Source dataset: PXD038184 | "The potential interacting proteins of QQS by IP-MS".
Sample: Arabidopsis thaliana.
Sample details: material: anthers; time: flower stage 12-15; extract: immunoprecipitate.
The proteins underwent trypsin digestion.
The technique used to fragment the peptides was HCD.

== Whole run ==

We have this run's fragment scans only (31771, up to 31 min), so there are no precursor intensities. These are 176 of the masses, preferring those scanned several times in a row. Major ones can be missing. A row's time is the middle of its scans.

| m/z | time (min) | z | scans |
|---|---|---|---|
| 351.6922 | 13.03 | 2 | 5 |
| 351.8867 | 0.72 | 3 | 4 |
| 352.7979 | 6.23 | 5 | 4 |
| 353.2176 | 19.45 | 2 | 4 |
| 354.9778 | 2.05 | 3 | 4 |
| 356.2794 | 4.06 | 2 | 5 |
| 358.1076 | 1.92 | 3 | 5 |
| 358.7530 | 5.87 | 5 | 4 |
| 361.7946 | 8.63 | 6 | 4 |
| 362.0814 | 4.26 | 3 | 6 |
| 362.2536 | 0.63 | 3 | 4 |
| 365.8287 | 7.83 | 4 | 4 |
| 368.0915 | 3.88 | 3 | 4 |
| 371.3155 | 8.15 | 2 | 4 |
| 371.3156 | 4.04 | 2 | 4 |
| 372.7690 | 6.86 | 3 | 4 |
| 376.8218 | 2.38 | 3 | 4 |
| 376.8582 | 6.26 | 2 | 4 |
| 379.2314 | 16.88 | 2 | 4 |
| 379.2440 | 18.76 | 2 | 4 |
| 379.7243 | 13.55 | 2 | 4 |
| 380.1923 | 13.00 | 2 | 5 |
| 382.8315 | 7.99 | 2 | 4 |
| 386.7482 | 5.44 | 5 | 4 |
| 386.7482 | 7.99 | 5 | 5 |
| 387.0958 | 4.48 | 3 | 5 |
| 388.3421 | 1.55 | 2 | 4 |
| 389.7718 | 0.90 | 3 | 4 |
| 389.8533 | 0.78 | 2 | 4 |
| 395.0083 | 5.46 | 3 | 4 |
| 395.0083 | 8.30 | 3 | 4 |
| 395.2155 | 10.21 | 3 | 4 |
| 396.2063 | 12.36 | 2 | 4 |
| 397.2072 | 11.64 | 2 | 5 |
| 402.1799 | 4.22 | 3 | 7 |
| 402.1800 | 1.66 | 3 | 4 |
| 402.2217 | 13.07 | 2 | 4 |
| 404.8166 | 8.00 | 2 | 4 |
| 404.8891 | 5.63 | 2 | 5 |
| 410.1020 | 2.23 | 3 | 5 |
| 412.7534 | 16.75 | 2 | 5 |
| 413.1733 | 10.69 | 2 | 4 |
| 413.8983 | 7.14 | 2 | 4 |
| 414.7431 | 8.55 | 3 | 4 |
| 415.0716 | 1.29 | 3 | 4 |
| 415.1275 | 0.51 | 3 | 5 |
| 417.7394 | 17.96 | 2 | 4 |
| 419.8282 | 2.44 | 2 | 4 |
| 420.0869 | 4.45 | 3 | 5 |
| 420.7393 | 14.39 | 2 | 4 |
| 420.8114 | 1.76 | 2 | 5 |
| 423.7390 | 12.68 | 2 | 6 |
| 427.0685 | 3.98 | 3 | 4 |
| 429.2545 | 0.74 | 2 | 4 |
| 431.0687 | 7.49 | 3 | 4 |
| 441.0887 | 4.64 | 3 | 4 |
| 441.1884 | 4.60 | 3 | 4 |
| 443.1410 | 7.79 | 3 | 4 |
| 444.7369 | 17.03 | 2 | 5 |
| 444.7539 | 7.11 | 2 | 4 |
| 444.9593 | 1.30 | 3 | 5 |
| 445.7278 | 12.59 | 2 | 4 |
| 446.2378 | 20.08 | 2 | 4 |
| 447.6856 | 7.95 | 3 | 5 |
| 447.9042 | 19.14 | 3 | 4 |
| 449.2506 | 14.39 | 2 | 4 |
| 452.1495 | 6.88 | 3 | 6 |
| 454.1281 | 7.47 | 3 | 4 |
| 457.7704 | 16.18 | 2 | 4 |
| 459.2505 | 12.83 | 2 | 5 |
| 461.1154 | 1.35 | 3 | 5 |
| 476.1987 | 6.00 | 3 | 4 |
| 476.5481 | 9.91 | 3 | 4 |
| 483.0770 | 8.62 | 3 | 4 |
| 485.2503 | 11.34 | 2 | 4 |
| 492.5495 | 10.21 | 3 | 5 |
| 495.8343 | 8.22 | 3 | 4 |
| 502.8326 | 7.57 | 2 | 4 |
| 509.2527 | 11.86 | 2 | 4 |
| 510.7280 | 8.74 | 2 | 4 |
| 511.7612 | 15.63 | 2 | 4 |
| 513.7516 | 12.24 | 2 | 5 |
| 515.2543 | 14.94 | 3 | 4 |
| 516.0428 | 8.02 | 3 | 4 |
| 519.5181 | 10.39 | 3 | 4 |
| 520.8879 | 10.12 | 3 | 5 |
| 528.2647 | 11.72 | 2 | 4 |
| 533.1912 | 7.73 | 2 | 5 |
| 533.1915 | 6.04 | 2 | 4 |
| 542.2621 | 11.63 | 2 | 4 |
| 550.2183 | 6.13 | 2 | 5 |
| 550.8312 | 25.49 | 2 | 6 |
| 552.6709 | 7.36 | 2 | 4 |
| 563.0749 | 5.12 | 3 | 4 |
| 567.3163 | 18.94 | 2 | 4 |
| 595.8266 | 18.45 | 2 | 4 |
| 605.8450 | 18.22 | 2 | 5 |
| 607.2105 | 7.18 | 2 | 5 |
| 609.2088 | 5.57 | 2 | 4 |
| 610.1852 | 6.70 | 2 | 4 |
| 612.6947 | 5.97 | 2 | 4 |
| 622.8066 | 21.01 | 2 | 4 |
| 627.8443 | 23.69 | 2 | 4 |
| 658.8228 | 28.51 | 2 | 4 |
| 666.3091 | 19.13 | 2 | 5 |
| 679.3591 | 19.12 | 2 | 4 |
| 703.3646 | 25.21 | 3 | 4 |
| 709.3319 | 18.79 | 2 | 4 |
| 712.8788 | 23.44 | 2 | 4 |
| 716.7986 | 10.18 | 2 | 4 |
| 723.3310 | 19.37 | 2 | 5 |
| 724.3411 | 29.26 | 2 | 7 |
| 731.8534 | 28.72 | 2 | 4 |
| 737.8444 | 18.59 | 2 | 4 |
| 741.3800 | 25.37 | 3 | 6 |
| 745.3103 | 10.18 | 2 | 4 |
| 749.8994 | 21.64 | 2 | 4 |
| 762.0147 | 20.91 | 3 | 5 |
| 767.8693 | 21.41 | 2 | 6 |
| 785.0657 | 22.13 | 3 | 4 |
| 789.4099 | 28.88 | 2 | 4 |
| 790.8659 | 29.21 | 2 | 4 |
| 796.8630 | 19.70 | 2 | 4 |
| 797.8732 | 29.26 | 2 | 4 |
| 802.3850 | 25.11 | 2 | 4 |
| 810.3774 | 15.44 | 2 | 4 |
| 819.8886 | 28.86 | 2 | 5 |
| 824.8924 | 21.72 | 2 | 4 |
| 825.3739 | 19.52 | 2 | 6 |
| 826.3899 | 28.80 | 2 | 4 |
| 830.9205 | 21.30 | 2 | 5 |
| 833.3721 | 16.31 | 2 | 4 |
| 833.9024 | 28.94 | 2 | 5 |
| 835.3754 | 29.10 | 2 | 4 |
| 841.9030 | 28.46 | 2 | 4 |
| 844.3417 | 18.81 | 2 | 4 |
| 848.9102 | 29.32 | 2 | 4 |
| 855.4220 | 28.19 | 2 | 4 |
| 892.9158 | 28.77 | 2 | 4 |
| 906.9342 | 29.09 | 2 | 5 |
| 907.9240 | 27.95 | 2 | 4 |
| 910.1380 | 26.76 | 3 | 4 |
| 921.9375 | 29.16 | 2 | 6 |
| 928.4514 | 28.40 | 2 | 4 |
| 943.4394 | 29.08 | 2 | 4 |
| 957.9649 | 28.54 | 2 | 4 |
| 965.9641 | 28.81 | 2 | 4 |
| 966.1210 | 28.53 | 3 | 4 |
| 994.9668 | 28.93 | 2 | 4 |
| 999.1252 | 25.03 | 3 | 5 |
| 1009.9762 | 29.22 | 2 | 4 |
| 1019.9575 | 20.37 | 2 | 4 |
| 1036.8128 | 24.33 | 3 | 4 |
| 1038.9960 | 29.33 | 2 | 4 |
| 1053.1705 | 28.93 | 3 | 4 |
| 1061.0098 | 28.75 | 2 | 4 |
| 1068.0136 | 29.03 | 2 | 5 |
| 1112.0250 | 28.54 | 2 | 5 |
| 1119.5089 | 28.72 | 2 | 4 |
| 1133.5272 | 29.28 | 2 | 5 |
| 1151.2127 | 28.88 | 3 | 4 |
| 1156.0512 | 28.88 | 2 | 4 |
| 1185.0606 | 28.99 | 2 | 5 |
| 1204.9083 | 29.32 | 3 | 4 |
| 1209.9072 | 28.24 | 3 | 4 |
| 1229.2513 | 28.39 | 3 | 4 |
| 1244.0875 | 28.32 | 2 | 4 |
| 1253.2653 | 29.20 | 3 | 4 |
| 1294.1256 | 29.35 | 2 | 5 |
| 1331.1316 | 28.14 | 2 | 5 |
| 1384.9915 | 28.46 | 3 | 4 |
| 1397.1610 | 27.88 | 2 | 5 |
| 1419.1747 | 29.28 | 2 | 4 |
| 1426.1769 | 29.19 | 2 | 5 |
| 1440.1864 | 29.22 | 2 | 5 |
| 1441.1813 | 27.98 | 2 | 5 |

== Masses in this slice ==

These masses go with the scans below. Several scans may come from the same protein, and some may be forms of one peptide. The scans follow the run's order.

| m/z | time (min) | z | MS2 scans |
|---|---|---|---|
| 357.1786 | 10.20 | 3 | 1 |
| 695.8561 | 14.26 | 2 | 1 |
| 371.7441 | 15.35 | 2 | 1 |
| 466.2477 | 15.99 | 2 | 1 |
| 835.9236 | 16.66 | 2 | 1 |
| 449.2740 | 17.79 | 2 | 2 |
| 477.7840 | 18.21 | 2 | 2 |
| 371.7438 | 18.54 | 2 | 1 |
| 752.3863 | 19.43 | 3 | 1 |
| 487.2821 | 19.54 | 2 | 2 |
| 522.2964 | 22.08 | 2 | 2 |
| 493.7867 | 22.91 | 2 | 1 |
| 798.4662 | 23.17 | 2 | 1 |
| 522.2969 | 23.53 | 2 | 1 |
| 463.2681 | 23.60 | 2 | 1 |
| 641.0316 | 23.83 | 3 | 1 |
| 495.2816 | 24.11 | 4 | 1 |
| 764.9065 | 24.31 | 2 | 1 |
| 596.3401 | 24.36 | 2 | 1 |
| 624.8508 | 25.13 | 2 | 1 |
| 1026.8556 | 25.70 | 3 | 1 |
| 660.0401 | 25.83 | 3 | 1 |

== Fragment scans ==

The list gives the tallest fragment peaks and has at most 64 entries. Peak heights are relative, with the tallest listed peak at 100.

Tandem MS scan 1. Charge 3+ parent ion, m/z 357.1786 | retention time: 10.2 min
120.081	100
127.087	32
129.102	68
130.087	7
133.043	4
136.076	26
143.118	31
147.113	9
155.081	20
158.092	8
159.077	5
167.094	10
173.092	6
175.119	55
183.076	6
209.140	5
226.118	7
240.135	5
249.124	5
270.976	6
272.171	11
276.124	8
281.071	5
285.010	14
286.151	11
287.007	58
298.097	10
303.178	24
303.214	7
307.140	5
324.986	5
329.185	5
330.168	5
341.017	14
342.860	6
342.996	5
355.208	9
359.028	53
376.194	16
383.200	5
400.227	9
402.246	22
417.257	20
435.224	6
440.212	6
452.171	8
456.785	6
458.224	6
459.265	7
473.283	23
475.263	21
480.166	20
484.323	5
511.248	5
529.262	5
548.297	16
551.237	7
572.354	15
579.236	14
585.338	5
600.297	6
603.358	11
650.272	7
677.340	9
Annotation: y1 +R at 175.12, y2 +Q at 303.18, y3 +V at 402.25, y4 +A at 473.28, y5 +V at 572.35, y6^2 +H at 355.21, y7^2 +C(cam) at 435.22, y1-NH3 at 158.09, y2-NH3 at 286.15, b2-H2O at 183.08, b4-H2O at 480.17, b5-H2O at 579.24, b6-H2O at 650.27, a2 at 173.09, Imm-C(cam) at 133.04
Interpretation: EAC(cam)HVAVQR
P(correct): 99%

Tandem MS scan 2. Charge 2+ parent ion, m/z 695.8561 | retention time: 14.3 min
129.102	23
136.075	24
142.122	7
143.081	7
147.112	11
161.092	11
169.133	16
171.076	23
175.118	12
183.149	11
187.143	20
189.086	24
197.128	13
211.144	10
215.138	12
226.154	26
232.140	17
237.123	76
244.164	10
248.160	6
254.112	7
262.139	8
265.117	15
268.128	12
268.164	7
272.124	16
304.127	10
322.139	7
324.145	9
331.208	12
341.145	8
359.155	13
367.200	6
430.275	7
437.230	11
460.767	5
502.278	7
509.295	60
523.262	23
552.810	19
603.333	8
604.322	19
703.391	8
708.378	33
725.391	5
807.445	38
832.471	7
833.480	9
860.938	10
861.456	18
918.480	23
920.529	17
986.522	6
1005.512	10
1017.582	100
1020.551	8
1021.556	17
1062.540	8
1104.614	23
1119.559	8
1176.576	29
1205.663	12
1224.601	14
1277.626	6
Annotation: y1 +R at 175.12, y2 +G at 232.14, y3 +V at 331.21, y4 +V at 430.28, y5 +C(pam) at 604.32, y6 +V at 703.39, y8 +GT at 861.46, y9 +G at 918.48, y10 +S at 1005.51, y11 +G at 1062.54, y12 +G at 1119.56, y13 +G at 1176.58, y14 +T at 1277.63, b2 +IT at 215.14, y11-NH3^2 at 523.26, b2-H2O at 197.13, a2 at 187.14, a3 at 244.16
Interpretation: ITGGGSGGTVC(pam)VVGR
P(correct): 90%

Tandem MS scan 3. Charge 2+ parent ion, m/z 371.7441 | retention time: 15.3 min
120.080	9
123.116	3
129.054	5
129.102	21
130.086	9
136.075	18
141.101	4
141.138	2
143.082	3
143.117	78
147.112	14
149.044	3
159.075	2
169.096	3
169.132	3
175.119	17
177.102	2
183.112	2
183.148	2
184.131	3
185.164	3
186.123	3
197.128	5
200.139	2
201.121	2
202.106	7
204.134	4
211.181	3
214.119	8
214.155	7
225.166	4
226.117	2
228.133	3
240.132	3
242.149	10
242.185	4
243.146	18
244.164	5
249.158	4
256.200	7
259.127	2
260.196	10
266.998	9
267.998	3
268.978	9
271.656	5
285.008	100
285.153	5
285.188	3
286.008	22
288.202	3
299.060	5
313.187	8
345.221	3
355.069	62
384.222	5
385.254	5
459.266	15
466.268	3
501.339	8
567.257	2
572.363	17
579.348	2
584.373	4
Annotation: y1 +K at 147.11, y2 +I at 260.20, y5 +AAV at 501.34, b2 +(cam)-IA at 242.15, b3 +A at 313.19, b4 +A at 384.22, y1-H2O at 129.10, y1-NH3 at 130.09, y2-H2O at 242.19, a1 at 143.12, a2 at 214.16, a3 at 285.19, internal-AAA at 214.12
Interpretation: (cam)-IAAAVIK
P(correct): 70%
Could also be: something unlisted - 30%

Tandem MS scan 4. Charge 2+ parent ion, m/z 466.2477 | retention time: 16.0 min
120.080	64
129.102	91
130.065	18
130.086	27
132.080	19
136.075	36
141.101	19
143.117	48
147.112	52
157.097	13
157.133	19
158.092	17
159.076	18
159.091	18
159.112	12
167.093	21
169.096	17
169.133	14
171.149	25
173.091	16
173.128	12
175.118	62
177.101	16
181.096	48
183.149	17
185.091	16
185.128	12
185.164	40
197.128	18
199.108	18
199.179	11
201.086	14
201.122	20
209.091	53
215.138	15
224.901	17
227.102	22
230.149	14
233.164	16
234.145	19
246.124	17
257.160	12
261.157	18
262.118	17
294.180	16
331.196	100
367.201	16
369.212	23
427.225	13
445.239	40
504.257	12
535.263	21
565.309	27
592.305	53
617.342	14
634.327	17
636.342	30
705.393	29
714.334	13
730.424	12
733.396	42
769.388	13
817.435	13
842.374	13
Annotation: y1 +K at 147.11, y2 +S at 234.15, y3 +P at 331.20, y4 +N at 445.24, y5 +F at 592.31, y6 +I at 705.39, b2 +EP at 227.10, y1-H2O at 129.10, y1-NH3 at 130.09, y4-H2O at 427.23, b2-H2O at 209.09, a2 at 199.11, Imm-F at 120.08
Interpretation: EPIFNPSK
P(correct): 99%

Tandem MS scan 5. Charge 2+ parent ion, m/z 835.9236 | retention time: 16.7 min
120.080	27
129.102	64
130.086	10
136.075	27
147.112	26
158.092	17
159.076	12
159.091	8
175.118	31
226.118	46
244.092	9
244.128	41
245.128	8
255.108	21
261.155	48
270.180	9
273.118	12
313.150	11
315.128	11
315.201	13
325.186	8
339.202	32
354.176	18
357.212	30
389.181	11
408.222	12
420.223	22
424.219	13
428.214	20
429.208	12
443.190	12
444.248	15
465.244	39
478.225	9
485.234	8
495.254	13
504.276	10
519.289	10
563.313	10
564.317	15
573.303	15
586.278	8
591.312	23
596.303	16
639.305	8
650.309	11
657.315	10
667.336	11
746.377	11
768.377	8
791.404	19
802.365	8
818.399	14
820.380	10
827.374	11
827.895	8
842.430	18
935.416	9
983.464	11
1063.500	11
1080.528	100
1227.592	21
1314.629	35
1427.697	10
Annotation: y1 +K at 147.11, y2 +N at 261.16, y3 +Y at 424.22, y4 +A at 495.25, y5 +T at 596.30, y6 +A at 667.34, y7 +T at 768.38, y9 +SQ at 983.46, y10 +P at 1080.53, y11 +F at 1227.59, y12 +S at 1314.63, y13 +L at 1427.70, b2 +DK at 244.13, b3 +L at 357.21, b4 +S at 444.25, b5 +F at 591.31, y1-H2O at 129.10, y1-NH3 at 130.09, y4-NH3 at 478.23, y6-NH3 at 650.31, y10-NH3 at 1063.50, b2-H2O at 226.12, b3-H2O at 339.20, b5-H2O at 573.30, a5 at 563.31, internal-FP at 245.13, internal-PSQ at 313.15, internal-PSQTA at 485.23, internal-PSQTAT at 586.28, Imm-F at 120.08, Imm-Y at 136.08
Interpretation: DKLSFPSQTATAYNK
P(correct): 99%

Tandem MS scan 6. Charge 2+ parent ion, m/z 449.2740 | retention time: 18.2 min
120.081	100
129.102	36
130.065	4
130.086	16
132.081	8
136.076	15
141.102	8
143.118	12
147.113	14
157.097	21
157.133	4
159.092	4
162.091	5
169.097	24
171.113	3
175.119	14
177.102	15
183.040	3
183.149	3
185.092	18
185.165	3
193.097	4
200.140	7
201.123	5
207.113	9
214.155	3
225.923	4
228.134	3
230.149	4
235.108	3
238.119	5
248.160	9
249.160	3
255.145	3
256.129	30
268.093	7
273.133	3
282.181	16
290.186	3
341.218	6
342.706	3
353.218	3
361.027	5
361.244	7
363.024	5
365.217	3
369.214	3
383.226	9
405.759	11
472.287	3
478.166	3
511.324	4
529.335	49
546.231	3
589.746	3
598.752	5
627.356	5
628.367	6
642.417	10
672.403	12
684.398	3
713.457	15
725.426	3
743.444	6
Annotation: y1 +K at 147.11, y2 +T at 248.16, y3 +L at 361.24, y5 +PA at 529.34, y6 +I at 642.42, y7 +A at 713.46, y8^2 +P at 405.76, b2 +SP at 185.09, b3 +A at 256.13, b4 +I at 369.21, y1-H2O at 129.10, y1-NH3 at 130.09, y2-H2O at 230.15, y5-H2O at 511.32, b3-H2O at 238.12, a2 at 157.10, a3 at 228.13, a4 at 341.22, internal-PAI at 282.18, internal-AIPA at 353.22, internal-PALT at 383.23
Interpretation: SPAIPALTK
P(correct): 99%

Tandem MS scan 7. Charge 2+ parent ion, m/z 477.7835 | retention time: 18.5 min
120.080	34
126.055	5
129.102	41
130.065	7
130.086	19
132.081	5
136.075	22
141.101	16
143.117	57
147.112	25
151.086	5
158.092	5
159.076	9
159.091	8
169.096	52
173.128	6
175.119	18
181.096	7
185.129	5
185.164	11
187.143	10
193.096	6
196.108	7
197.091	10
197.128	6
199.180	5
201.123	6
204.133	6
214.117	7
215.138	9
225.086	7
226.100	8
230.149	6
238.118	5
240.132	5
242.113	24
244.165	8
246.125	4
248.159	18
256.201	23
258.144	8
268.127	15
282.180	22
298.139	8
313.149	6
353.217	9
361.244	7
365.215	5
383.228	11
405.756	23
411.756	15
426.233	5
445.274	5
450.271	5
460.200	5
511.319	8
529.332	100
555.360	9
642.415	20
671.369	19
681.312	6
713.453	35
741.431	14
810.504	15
Relative to scan 6, this peptide measures about 57.02 Da heavier. Shared peaks include that scan's y1, y2, y3, y5, y6, y7 and y8^2. Moved by the same mass: scan 6's b2 to 242.11, b3 to 313.15, b4 to 426.23.
Annotation: y1 +K at 147.11, y2 +T at 248.16, y3 +L at 361.24, y5 +PA at 529.33, y6 +I at 642.42, y7 +A at 713.45, y8 +P at 810.50, y8^2 at 405.76, b2 +(cam)-SP at 242.11, b3 +A at 313.15, b4 +I at 426.23, y1-H2O at 129.10, y1-NH3 at 130.09, y2-H2O at 230.15, y5-H2O at 511.32, a2 at 214.12, internal-PAI at 282.18, internal-AIPA at 353.22, internal-PALT at 383.23, internal-PAIPA at 450.27
Interpretation: (cam)-SPAIPALTK
P(correct): 85%
Could also be: something unlisted - 15%

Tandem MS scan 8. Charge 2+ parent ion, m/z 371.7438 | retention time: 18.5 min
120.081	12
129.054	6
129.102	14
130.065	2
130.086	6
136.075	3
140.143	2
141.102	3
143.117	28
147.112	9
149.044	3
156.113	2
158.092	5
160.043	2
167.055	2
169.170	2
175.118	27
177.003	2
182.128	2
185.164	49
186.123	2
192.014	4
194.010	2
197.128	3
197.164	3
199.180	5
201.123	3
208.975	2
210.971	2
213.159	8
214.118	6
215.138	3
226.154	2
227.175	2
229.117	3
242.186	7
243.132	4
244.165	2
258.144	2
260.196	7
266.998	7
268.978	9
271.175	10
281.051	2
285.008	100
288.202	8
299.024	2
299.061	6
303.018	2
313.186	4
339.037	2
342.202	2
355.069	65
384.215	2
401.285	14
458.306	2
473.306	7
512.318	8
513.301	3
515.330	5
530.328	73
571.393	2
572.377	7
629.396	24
Annotation: y1 +K at 147.11, y2 +L at 260.20, y4 +VN at 473.31, y5 +V at 572.38, y6 +G at 629.40, y1-H2O at 129.10, y1-NH3 at 130.09, a2 at 143.12, a3 at 242.19
Interpretation: LGVVNLK
P(correct): 85%
Could also be: something unlisted - 15%

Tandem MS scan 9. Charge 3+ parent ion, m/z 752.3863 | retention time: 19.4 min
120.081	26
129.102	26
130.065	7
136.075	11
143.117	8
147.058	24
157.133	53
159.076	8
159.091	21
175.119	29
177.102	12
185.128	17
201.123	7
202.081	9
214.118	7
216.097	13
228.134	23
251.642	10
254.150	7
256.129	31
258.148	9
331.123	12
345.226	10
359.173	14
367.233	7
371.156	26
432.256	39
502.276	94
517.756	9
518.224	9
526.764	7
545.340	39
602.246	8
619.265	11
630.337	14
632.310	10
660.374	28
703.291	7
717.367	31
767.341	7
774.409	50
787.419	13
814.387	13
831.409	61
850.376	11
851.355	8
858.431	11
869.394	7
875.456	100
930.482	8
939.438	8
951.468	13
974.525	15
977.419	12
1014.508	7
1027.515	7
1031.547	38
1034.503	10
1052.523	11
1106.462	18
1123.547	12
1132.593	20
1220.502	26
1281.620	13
Annotation: y1 +R at 175.12, y3 +AV at 345.23, y4 +S at 432.26, y5 +I at 545.34, y6 +D at 660.37, y7 +N at 774.41, y8 +T at 875.46, y9 +V at 974.53, y10 +G at 1031.55, y11 +T at 1132.59, y14^2 +ETA at 717.37, b2 +AI at 185.13, b3 +C(pam) at 359.17, b8 at 951.47, b9 +T at 1052.52, b9^2 at 526.76, b10 +A at 1123.55, b12 +TG at 1281.62, y8-NH3 at 858.43, y10-NH3 at 1014.51, b9-H2O at 1034.50, b9-H2O^2 at 517.76, b12-H2O^2 at 632.31, a2 at 157.13, internal-TG at 159.08, internal-VT at 201.12, internal-TN at 216.10, internal-TND at 331.12
Interpretation: AIC(pam)IVHNETATGVTNDISAVR
P(correct): 90%

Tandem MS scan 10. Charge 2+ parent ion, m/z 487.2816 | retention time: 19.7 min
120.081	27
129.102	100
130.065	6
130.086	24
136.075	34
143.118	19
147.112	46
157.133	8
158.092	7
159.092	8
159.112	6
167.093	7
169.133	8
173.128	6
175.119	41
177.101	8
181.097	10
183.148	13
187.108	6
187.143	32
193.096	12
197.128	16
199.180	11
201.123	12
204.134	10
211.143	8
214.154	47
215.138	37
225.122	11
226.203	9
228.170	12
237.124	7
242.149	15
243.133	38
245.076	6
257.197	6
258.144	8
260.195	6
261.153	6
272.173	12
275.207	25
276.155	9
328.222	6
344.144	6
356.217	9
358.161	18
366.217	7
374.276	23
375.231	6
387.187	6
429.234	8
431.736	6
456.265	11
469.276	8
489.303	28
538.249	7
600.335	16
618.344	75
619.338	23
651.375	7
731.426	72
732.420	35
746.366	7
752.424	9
Annotation: y1 +K at 147.11, y2 +K at 275.21, y3 +V at 374.28, y4 +D at 489.30, y5 +E at 618.34, y6 +L at 731.43, y6^2 at 366.22, b2 +(fo)-TL at 243.13, b3 +L at 356.22, y1-H2O at 129.10, y1-NH3 at 130.09, y2-H2O at 257.20, y5-H2O at 600.34, b2-H2O at 225.12, a2 at 215.14, a3 at 328.22, internal-EDV at 344.14, internal-LED at 358.16
Interpretation: (fo)-TLLEDVKK
P(correct): 85%
Could also be: something unlisted - 15%

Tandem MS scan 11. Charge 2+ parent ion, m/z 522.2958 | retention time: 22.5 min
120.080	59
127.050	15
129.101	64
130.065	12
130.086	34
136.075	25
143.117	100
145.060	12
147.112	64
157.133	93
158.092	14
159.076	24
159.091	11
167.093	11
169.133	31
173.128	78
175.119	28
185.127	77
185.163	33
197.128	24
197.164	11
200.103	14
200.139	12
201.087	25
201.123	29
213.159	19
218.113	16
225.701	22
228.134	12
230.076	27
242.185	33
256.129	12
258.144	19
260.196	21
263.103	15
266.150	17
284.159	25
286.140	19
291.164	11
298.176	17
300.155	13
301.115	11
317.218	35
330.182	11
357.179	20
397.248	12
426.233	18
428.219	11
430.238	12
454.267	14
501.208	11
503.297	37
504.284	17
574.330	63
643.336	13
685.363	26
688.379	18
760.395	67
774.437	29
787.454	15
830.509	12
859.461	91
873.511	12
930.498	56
Annotation: y1 +K at 147.11, y2 +L at 260.20, y3 +G at 317.22, y4 +W at 503.30, y5 +A at 574.33, y6 +E(cam) at 760.40, y7 +V at 859.46, y7^2 at 430.24, y8 +A at 930.50, b2 +LA at 185.13, y1-H2O at 129.10, y1-NH3 at 130.09, y2-H2O at 242.19, a2 at 157.13, internal-E(cam)AWG at 501.21, Imm-W at 159.09
Interpretation: LAVE(cam)AWGLK
P(correct): 90%

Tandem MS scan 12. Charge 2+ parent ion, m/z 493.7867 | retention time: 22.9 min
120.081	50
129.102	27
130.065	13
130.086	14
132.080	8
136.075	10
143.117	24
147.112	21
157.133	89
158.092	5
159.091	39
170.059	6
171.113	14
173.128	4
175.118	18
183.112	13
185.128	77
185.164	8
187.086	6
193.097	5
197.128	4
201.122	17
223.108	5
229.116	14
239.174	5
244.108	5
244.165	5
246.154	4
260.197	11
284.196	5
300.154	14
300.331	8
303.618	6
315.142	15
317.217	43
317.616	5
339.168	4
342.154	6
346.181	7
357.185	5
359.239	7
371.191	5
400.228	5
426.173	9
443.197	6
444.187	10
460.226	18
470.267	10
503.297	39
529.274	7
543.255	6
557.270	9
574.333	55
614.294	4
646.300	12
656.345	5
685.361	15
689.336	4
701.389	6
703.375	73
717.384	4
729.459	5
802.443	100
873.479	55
Relative to scan 11, this peptide measures about 57.02 Da lighter. Recurring here: scan 11's b2, y1, y2, y3, y4 and y5. Moved by the same mass: that scan's y6 to 703.38, y7 to 802.44, y8 to 873.48.
Annotation: y1 +K at 147.11, y2 +L at 260.20, y3 +G at 317.22, y4 +W at 503.30, y5 +A at 574.33, y6 +E at 703.38, y7 +V at 802.44, y8 +A at 873.48, b2 +LA at 185.13, b3 +V at 284.20, y1-H2O at 129.10, y1-NH3 at 130.09, y6-H2O at 685.36, a2 at 157.13, internal-AV-CO at 143.12, internal-AV at 171.11, internal-VE-CO at 201.12, internal-VE at 229.12, internal-WG at 244.11, internal-AVE at 300.15, internal-AWG at 315.14, internal-AVEA at 371.19, internal-EAWG at 444.19, Imm-W at 159.09
Interpretation: LAVEAWGLK
P(correct): 99%

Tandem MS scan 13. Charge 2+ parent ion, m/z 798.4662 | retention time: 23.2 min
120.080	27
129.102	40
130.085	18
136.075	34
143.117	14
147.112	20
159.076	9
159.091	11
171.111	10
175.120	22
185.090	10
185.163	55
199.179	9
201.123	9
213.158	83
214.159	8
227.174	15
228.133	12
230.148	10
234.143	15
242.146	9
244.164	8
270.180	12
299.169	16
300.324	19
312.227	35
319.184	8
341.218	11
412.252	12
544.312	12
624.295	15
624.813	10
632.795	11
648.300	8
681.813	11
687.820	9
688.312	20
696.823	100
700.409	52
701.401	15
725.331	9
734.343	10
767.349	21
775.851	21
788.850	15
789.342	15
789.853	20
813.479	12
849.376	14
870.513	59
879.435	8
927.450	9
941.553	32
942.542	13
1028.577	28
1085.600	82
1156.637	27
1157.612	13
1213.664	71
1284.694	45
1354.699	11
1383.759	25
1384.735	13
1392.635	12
Annotation: y1 +R at 175.12, y5 at 544.31, y7 +GV at 700.41, y8 +I at 813.48, y9 +G at 870.51, y10 +A at 941.55, y11 +S at 1028.58, y12 +G at 1085.60, y13 +A at 1156.64, y14 +G at 1213.66, y15 +A at 1284.69, y16 +V at 1383.76, b2 +IV at 213.16, b3 +V at 312.23, a2 at 185.16, internal-VA-CO at 143.12, internal-SA at 159.08, internal-VA at 171.11, internal-LN at 228.13, internal-VVA at 270.18, internal-LNA at 299.17, b2+i at 214.16
Interpretation: IVVAGAGSAGIGVLNAAR
P(correct): 99%

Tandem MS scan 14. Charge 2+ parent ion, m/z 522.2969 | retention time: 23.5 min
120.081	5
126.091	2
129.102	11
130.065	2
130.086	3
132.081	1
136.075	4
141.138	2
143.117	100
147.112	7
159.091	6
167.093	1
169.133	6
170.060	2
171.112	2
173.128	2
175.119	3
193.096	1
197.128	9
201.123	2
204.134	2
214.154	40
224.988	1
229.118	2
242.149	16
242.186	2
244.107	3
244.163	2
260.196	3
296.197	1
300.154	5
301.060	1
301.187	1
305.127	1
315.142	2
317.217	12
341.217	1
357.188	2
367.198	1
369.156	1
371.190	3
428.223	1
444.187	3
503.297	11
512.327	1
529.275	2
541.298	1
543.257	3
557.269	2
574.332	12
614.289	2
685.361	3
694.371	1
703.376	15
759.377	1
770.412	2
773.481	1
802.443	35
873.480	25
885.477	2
The same precursor as scan 11. A modification may sit on another residue here, which would move the fragments between the two sites. Recurring here: that scan's y1, y2, y3, y4 and y5.
Annotation: y1 +K at 147.11, y2 +L at 260.20, y3 +G at 317.22, y4 +W at 503.30, y5 +A at 574.33, y6 +E at 703.38, y7 +V at 802.44, y8 +A at 873.48, b1 +(cam)-L at 171.11, b2 +A at 242.15, b3 +V at 341.22, b5 +EA at 541.30, y1-H2O at 129.10, y1-NH3 at 130.09, y2-H2O at 242.19, y6-H2O at 685.36, a1 at 143.12, a2 at 214.15, internal-VE-CO at 201.12, internal-VE at 229.12, internal-WG at 244.11, internal-AVE at 300.15, internal-AWG at 315.14, internal-WGL at 357.19, internal-AVEA at 371.19, internal-EAWG at 444.19, Imm-W at 159.09
Interpretation: (cam)-LAVEAWGLK
P(correct): 85%
Could also be: something unlisted - 15%

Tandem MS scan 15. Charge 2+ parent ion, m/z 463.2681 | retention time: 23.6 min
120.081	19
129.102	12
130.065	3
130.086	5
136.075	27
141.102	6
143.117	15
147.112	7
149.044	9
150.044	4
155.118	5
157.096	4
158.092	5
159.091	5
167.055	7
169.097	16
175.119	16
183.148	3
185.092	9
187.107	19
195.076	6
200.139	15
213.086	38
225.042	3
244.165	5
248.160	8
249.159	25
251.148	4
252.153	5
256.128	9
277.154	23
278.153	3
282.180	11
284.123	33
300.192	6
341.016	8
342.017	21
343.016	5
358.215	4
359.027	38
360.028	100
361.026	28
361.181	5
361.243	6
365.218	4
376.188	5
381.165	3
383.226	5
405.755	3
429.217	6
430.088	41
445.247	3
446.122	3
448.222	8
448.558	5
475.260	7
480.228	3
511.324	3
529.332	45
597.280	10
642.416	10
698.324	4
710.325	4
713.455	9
Relative to scan 6, this peptide measures about 27.99 Da heavier. The peaks in common include that scan's y1, y2, y3, y5, y6, y7 and y8^2. Shifted by that mass: scan 6's b2 to 213.09, b3 to 284.12.
Annotation: y1 +K at 147.11, y2 +T at 248.16, y3 +L at 361.24, y5 +PA at 529.33, y6 +I at 642.42, y7 +A at 713.46, y8^2 +P at 405.76, b2 +(fo)-SP at 213.09, b3 +A at 284.12, y1-H2O at 129.10, y1-NH3 at 130.09, y5-H2O at 511.32, b2-H2O at 195.08, a2 at 185.09, a3 at 256.13, internal-PAI at 282.18, internal-PALT at 383.23
Interpretation: (fo)-SPAIPALTK
P(correct): 80%
Could also be: S(fo)PAIPALTK - 5%

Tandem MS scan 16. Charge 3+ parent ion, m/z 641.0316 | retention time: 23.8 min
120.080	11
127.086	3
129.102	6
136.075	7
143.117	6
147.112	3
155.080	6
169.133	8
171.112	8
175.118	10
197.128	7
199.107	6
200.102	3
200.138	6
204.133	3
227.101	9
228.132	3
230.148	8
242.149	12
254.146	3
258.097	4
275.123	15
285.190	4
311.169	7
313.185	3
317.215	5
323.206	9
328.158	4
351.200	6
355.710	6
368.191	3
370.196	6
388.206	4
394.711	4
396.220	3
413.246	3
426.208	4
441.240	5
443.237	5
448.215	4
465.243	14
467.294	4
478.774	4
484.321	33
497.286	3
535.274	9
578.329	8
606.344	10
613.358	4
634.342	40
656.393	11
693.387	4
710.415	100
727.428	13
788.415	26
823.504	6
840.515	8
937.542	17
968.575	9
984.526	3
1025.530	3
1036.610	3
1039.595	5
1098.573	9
Annotation: y1 +R at 175.12, y4 +PVI at 484.32, y5 +E at 613.36, y6 +P at 710.42, y6^2 at 355.71, y7 +I at 823.50, y8 +N at 937.54, y9 +V at 1036.61, b2 +HH at 275.12, b3 +L at 388.21, b4 +F at 535.27, b5 +V at 634.34, b7 +PG at 788.42, b7^2 at 394.71, b8^2 +P at 443.24, b9 +V at 984.53, b10 +N at 1098.57, y4-NH3 at 467.29, y6-NH3 at 693.39, b3-H2O at 370.20, a5 at 606.34, internal-PG-CO at 127.09, internal-PG at 155.08, internal-VP-CO at 169.13, internal-VP at 197.13, internal-PE-CO at 199.11, internal-NI-CO at 200.14, internal-PE at 227.10, internal-NI at 228.13, internal-VPG at 254.15, internal-PVN at 311.17, internal-VPGP at 351.20, internal-GPVN at 368.19, internal-PGPVN at 465.24, internal-HLFV at 497.29, internal-PGPVNI at 578.33, Imm-F at 120.08
Interpretation: HHLFVPGPVNIPEPVIR
P(correct): 99%

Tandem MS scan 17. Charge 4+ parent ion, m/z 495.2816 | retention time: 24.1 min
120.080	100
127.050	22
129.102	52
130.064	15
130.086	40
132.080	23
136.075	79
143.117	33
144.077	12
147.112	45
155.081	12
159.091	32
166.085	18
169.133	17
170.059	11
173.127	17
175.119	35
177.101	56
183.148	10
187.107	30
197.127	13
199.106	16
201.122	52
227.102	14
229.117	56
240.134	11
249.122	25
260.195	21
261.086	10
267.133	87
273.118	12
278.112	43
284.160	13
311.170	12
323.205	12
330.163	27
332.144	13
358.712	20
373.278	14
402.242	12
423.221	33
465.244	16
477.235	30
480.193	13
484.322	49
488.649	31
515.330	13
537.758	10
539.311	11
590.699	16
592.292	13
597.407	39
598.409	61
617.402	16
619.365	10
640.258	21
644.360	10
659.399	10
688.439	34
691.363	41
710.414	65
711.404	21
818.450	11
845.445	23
Annotation: y1 +R at 175.12, y4 +PVI at 484.32, y6 +PE at 710.41, y12^2 at 644.36, b2 +HH(cam) at 332.14, b4 +LF at 592.29, b5 +V at 691.36, b7 +PG at 845.45, b7^2 at 423.22, internal-PVN at 311.17, internal-PGPVN at 465.24, Imm-F at 120.08
Interpretation: HH(cam)LFVPGPVNIPEPVIR
P(correct): 15%
Could also be: H(cam)HLFVPGPVNIPEPVIR - 15%; (cam)-HHLFVPGPVNIPEPVIR - 10%; something unlisted - 60%

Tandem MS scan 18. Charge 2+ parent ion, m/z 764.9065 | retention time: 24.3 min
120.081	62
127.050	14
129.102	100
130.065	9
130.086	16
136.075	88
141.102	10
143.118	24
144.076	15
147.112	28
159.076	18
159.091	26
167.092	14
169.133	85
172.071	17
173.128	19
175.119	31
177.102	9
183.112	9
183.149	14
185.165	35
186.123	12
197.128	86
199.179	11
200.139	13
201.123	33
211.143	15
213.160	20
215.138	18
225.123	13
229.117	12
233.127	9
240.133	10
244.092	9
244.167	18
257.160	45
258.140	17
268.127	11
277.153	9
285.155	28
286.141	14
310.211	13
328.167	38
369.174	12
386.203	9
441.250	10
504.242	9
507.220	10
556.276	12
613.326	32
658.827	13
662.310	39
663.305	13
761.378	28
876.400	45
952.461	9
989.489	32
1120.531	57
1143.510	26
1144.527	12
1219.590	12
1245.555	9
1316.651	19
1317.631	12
Annotation: y1 +K at 147.11, y4 +NNE at 504.24, y6 +GT at 662.31, y7 +V at 761.38, y8 +D at 876.40, y9 +I at 989.49, y10 +M at 1120.53, y11 +V at 1219.59, y12 +P at 1316.65, y12^2 at 658.83, b2 +VL at 213.16, b3 +P at 310.21, y1-H2O at 129.10, y1-NH3 at 130.09, a2 at 185.17, internal-PVM at 328.17, internal-LPVM at 441.25, internal-PVMID at 556.28
Interpretation: VLPVMIDVGTNNEK
P(correct): 99%

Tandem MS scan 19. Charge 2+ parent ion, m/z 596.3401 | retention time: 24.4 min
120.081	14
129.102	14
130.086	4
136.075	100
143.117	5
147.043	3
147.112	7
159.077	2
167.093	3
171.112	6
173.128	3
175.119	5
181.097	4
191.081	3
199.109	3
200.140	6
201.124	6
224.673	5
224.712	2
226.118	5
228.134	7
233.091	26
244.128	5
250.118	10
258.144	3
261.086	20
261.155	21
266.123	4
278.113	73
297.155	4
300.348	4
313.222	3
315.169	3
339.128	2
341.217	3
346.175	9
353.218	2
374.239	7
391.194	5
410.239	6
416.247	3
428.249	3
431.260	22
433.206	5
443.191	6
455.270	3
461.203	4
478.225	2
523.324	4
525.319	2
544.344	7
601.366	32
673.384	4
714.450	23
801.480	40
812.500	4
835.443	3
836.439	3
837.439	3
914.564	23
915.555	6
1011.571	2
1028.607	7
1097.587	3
Annotation: y1 +K at 147.11, y2 +N at 261.16, y3 +L at 374.24, y4 +G at 431.26, y5 +L at 544.34, y6 +G at 601.37, y7 +L at 714.45, y8 +S at 801.48, y9 +L at 914.56, y10 +N at 1028.61, b2 +YN at 278.11, b3 +L at 391.19, b4 +S at 478.23, y1-H2O at 129.10, y1-NH3 at 130.09, y2-NH3 at 244.13, y10-NH3 at 1011.57, b2-NH3 at 261.09, b4-NH3 at 461.20, a2 at 250.12, internal-LG-CO at 143.12, internal-LG at 171.11, internal-LS-CO at 173.13, internal-NL-CO at 200.14, internal-LS at 201.12, internal-NL at 228.13, internal-SLG at 258.14, internal-LGLG at 341.22, internal-NLSL at 428.25, Imm-Y at 136.08
Interpretation: YNLSLGLGLNK
P(correct): 99%

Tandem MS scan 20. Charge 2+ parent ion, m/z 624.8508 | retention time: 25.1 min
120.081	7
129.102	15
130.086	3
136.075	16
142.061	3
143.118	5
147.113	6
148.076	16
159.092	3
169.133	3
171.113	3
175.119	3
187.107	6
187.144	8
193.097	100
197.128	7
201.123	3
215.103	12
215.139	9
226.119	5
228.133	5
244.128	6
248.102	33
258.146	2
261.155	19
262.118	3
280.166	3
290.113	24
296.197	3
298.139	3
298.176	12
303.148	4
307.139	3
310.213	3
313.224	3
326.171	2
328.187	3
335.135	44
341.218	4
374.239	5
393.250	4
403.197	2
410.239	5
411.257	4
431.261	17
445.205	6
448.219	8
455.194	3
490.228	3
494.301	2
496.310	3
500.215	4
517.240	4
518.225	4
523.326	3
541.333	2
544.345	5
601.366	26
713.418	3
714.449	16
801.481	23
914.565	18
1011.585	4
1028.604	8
Compared with scan 19, the neutral mass is about 57.02 Da heavier. Recurring here: scan 19's y3, y4, y5, y6, y7, y8, y9 and y10. Moved by the same mass: scan 19's b2 to 335.14, b3 to 448.22.
Annotation: y1 +K at 147.11, y2 +N at 261.16, y3 +L at 374.24, y4 +G at 431.26, y5 +L at 544.35, y6 +G at 601.37, y7 +L at 714.45, y8 +S at 801.48, y9 +L at 914.57, y10 +N at 1028.60, b2 +(cam)-YN at 335.14, b3 +L at 448.22, y1-H2O at 129.10, y1-NH3 at 130.09, y2-NH3 at 244.13, y10-NH3 at 1011.59, b4-H2O at 517.24, b4-NH3 at 518.23, a1 at 193.10, a2 at 307.14, internal-LG-CO at 143.12, internal-LG at 171.11, internal-LS at 201.12, internal-NL at 228.13, internal-SLG at 258.15, internal-LGLG at 341.22, Imm-Y at 136.08
Interpretation: (cam)-YNLSLGLGLNK
P(correct): 85%
Could also be: something unlisted - 15%

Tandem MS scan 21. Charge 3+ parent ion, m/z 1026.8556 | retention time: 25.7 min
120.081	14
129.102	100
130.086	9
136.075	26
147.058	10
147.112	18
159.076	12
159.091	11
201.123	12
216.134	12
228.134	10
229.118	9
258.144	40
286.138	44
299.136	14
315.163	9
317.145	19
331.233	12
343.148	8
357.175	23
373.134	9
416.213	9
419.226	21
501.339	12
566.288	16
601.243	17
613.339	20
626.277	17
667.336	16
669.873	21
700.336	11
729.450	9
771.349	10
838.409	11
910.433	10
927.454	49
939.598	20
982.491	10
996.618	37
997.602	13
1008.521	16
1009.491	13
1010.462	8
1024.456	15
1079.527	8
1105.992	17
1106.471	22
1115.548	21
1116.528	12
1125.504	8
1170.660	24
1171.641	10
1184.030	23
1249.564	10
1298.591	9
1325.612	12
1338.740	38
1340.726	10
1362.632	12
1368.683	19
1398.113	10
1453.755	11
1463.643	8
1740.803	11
Annotation: y1 +K at 147.11, y3 +AI at 331.23, y5 +AV at 501.34, y7 +LD at 729.45, y10 +GPL at 996.62, y11 +C(pam) at 1170.66, y13 +PA at 1338.74, y13^2 at 669.87, y14 +D at 1453.76, b3 +TSQ at 317.15, b4 +V at 416.21, b10 at 1115.55, b13 +PGV at 1368.68, b16 +QED at 1740.80, y1-H2O at 129.10, y1-NH3 at 130.09, b3-H2O at 299.14, b17-H2O^2 at 910.43, internal-DAV at 286.14, internal-SQV at 315.16, internal-VQE at 357.18, internal-QED at 373.13, internal-PGVQED at 626.28, Imm-F at 120.08
Interpretation: TSQVTVTFHNPGVQEDPAC(pam)GPLLDAVAIK
P(correct): 40%
Could also be: something unlisted - 60%

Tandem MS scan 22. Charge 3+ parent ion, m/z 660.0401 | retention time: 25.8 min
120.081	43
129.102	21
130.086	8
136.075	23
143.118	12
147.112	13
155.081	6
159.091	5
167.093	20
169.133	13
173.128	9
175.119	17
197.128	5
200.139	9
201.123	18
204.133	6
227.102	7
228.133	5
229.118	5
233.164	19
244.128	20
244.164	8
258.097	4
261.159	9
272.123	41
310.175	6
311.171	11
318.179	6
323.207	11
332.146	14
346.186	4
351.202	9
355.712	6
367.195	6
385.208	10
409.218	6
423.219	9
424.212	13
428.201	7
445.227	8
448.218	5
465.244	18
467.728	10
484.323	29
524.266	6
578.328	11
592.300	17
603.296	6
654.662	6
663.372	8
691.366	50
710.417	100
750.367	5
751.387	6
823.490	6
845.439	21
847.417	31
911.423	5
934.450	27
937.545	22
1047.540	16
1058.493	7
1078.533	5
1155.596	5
Annotation: y1 +R at 175.12, y4 +PVI at 484.32, y6 +PE at 710.42, y6^2 at 355.71, y8 +NI at 937.55, b2 +HH(cam) at 332.15, b3 +L at 445.23, b4 +F at 592.30, b5 +V at 691.37, b5^2 at 346.19, b7 +PG at 845.44, b7^2 at 423.22, b10 +PVN at 1155.60, a5 at 663.37, internal-PVN at 311.17, internal-VPGP at 351.20, internal-PGPVN at 465.24, internal-PGPVNI at 578.33, Imm-F at 120.08
Interpretation: HH(cam)LFVPGPVNIPEPVIR
P(correct): 35%
Could also be: H(cam)HLFVPGPVNIPEPVIR - 25%; (cam)-HHLFVPGPVNIPEPVIR - 10%; something unlisted - 30%

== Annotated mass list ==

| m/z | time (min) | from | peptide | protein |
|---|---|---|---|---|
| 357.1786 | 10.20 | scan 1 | EAC(cam)HVAVQR | ARA1 |
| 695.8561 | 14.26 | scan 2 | ITGGGSGGTVC(pam)VVGR | ARA1 |
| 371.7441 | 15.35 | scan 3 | (cam)-IAAAVIK (uncertain) | NAD-ME1, if the peptide is right |
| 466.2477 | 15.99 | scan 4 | EPIFNPSK | At5g10770 |
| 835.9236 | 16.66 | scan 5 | DKLSFPSQTATAYNK | At5g10770 |
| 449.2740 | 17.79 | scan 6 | SPAIPALTK | AGT1 |
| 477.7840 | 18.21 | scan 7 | (cam)-SPAIPALTK | AGT1 |
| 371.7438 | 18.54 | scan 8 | LGVVNLK | - |
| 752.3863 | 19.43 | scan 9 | AIC(pam)IVHNETATGVTNDISAVR | AGT1 |
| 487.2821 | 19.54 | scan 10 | (fo)-TLLEDVKK | AGT1 |
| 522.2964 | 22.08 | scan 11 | LAVE(cam)AWGLK | AGT1 |
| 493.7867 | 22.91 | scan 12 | LAVEAWGLK | AGT1 |
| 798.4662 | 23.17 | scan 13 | IVVAGAGSAGIGVLNAAR | NAD-ME1 |
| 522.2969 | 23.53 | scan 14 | (cam)-LAVEAWGLK | AGT1 |
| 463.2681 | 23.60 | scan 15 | (fo)-SPAIPALTK (site uncertain) | AGT1 |
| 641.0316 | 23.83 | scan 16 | HHLFVPGPVNIPEPVIR | AGT1 |
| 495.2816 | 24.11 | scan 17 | HH(cam)LFVPGPVNIPEPVIR (only a guess) | AGT1, if the peptide is right |
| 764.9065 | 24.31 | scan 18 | VLPVMIDVGTNNEK | NAD-ME1 |
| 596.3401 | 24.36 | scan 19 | YNLSLGLGLNK | AGT1 |
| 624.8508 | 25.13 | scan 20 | (cam)-YNLSLGLGLNK | AGT1 |
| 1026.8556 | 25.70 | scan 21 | TSQVTVTFHNPGVQEDPAC(pam)GPLLDAVAIK (only a guess) | ATHA2-1, if the peptide is right |
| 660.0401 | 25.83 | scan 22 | HH(cam)LFVPGPVNIPEPVIR (only a guess) | AGT1, if the peptide is right |

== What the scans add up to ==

- Scans 1 and 2: 2 peptides of L-arabinokinase (ARA1, O23461). These scans cover residues 579-587 and 977-991 of its 1039 residues.
- Scans 4 and 5: 2 peptides of Aspartyl protease family protein At5g10770 (At5g10770, Q8S9J6). These scans cover residues 172-179 and 267-281 of its 474 residues.
- Scans 6, 7, 9, 10, 11, 12, 14, 15, 16, 19 and 20: 6 peptides of Serine--glyoxylate aminotransferase (AGT1, Q56YA5). These scans cover residues 10-26, 37-53, 140-160, 287-295 and 330-340 of its 401 residues. Scans 17 and 22 may belong here too.
- Scans 13 and 18: 2 peptides of NAD-dependent malic enzyme 1, mitochondrial (NAD-ME1, Q9SIU0). These scans cover residues 229-242 and 340-357 of its 623 residues. Scan 3 may belong here too.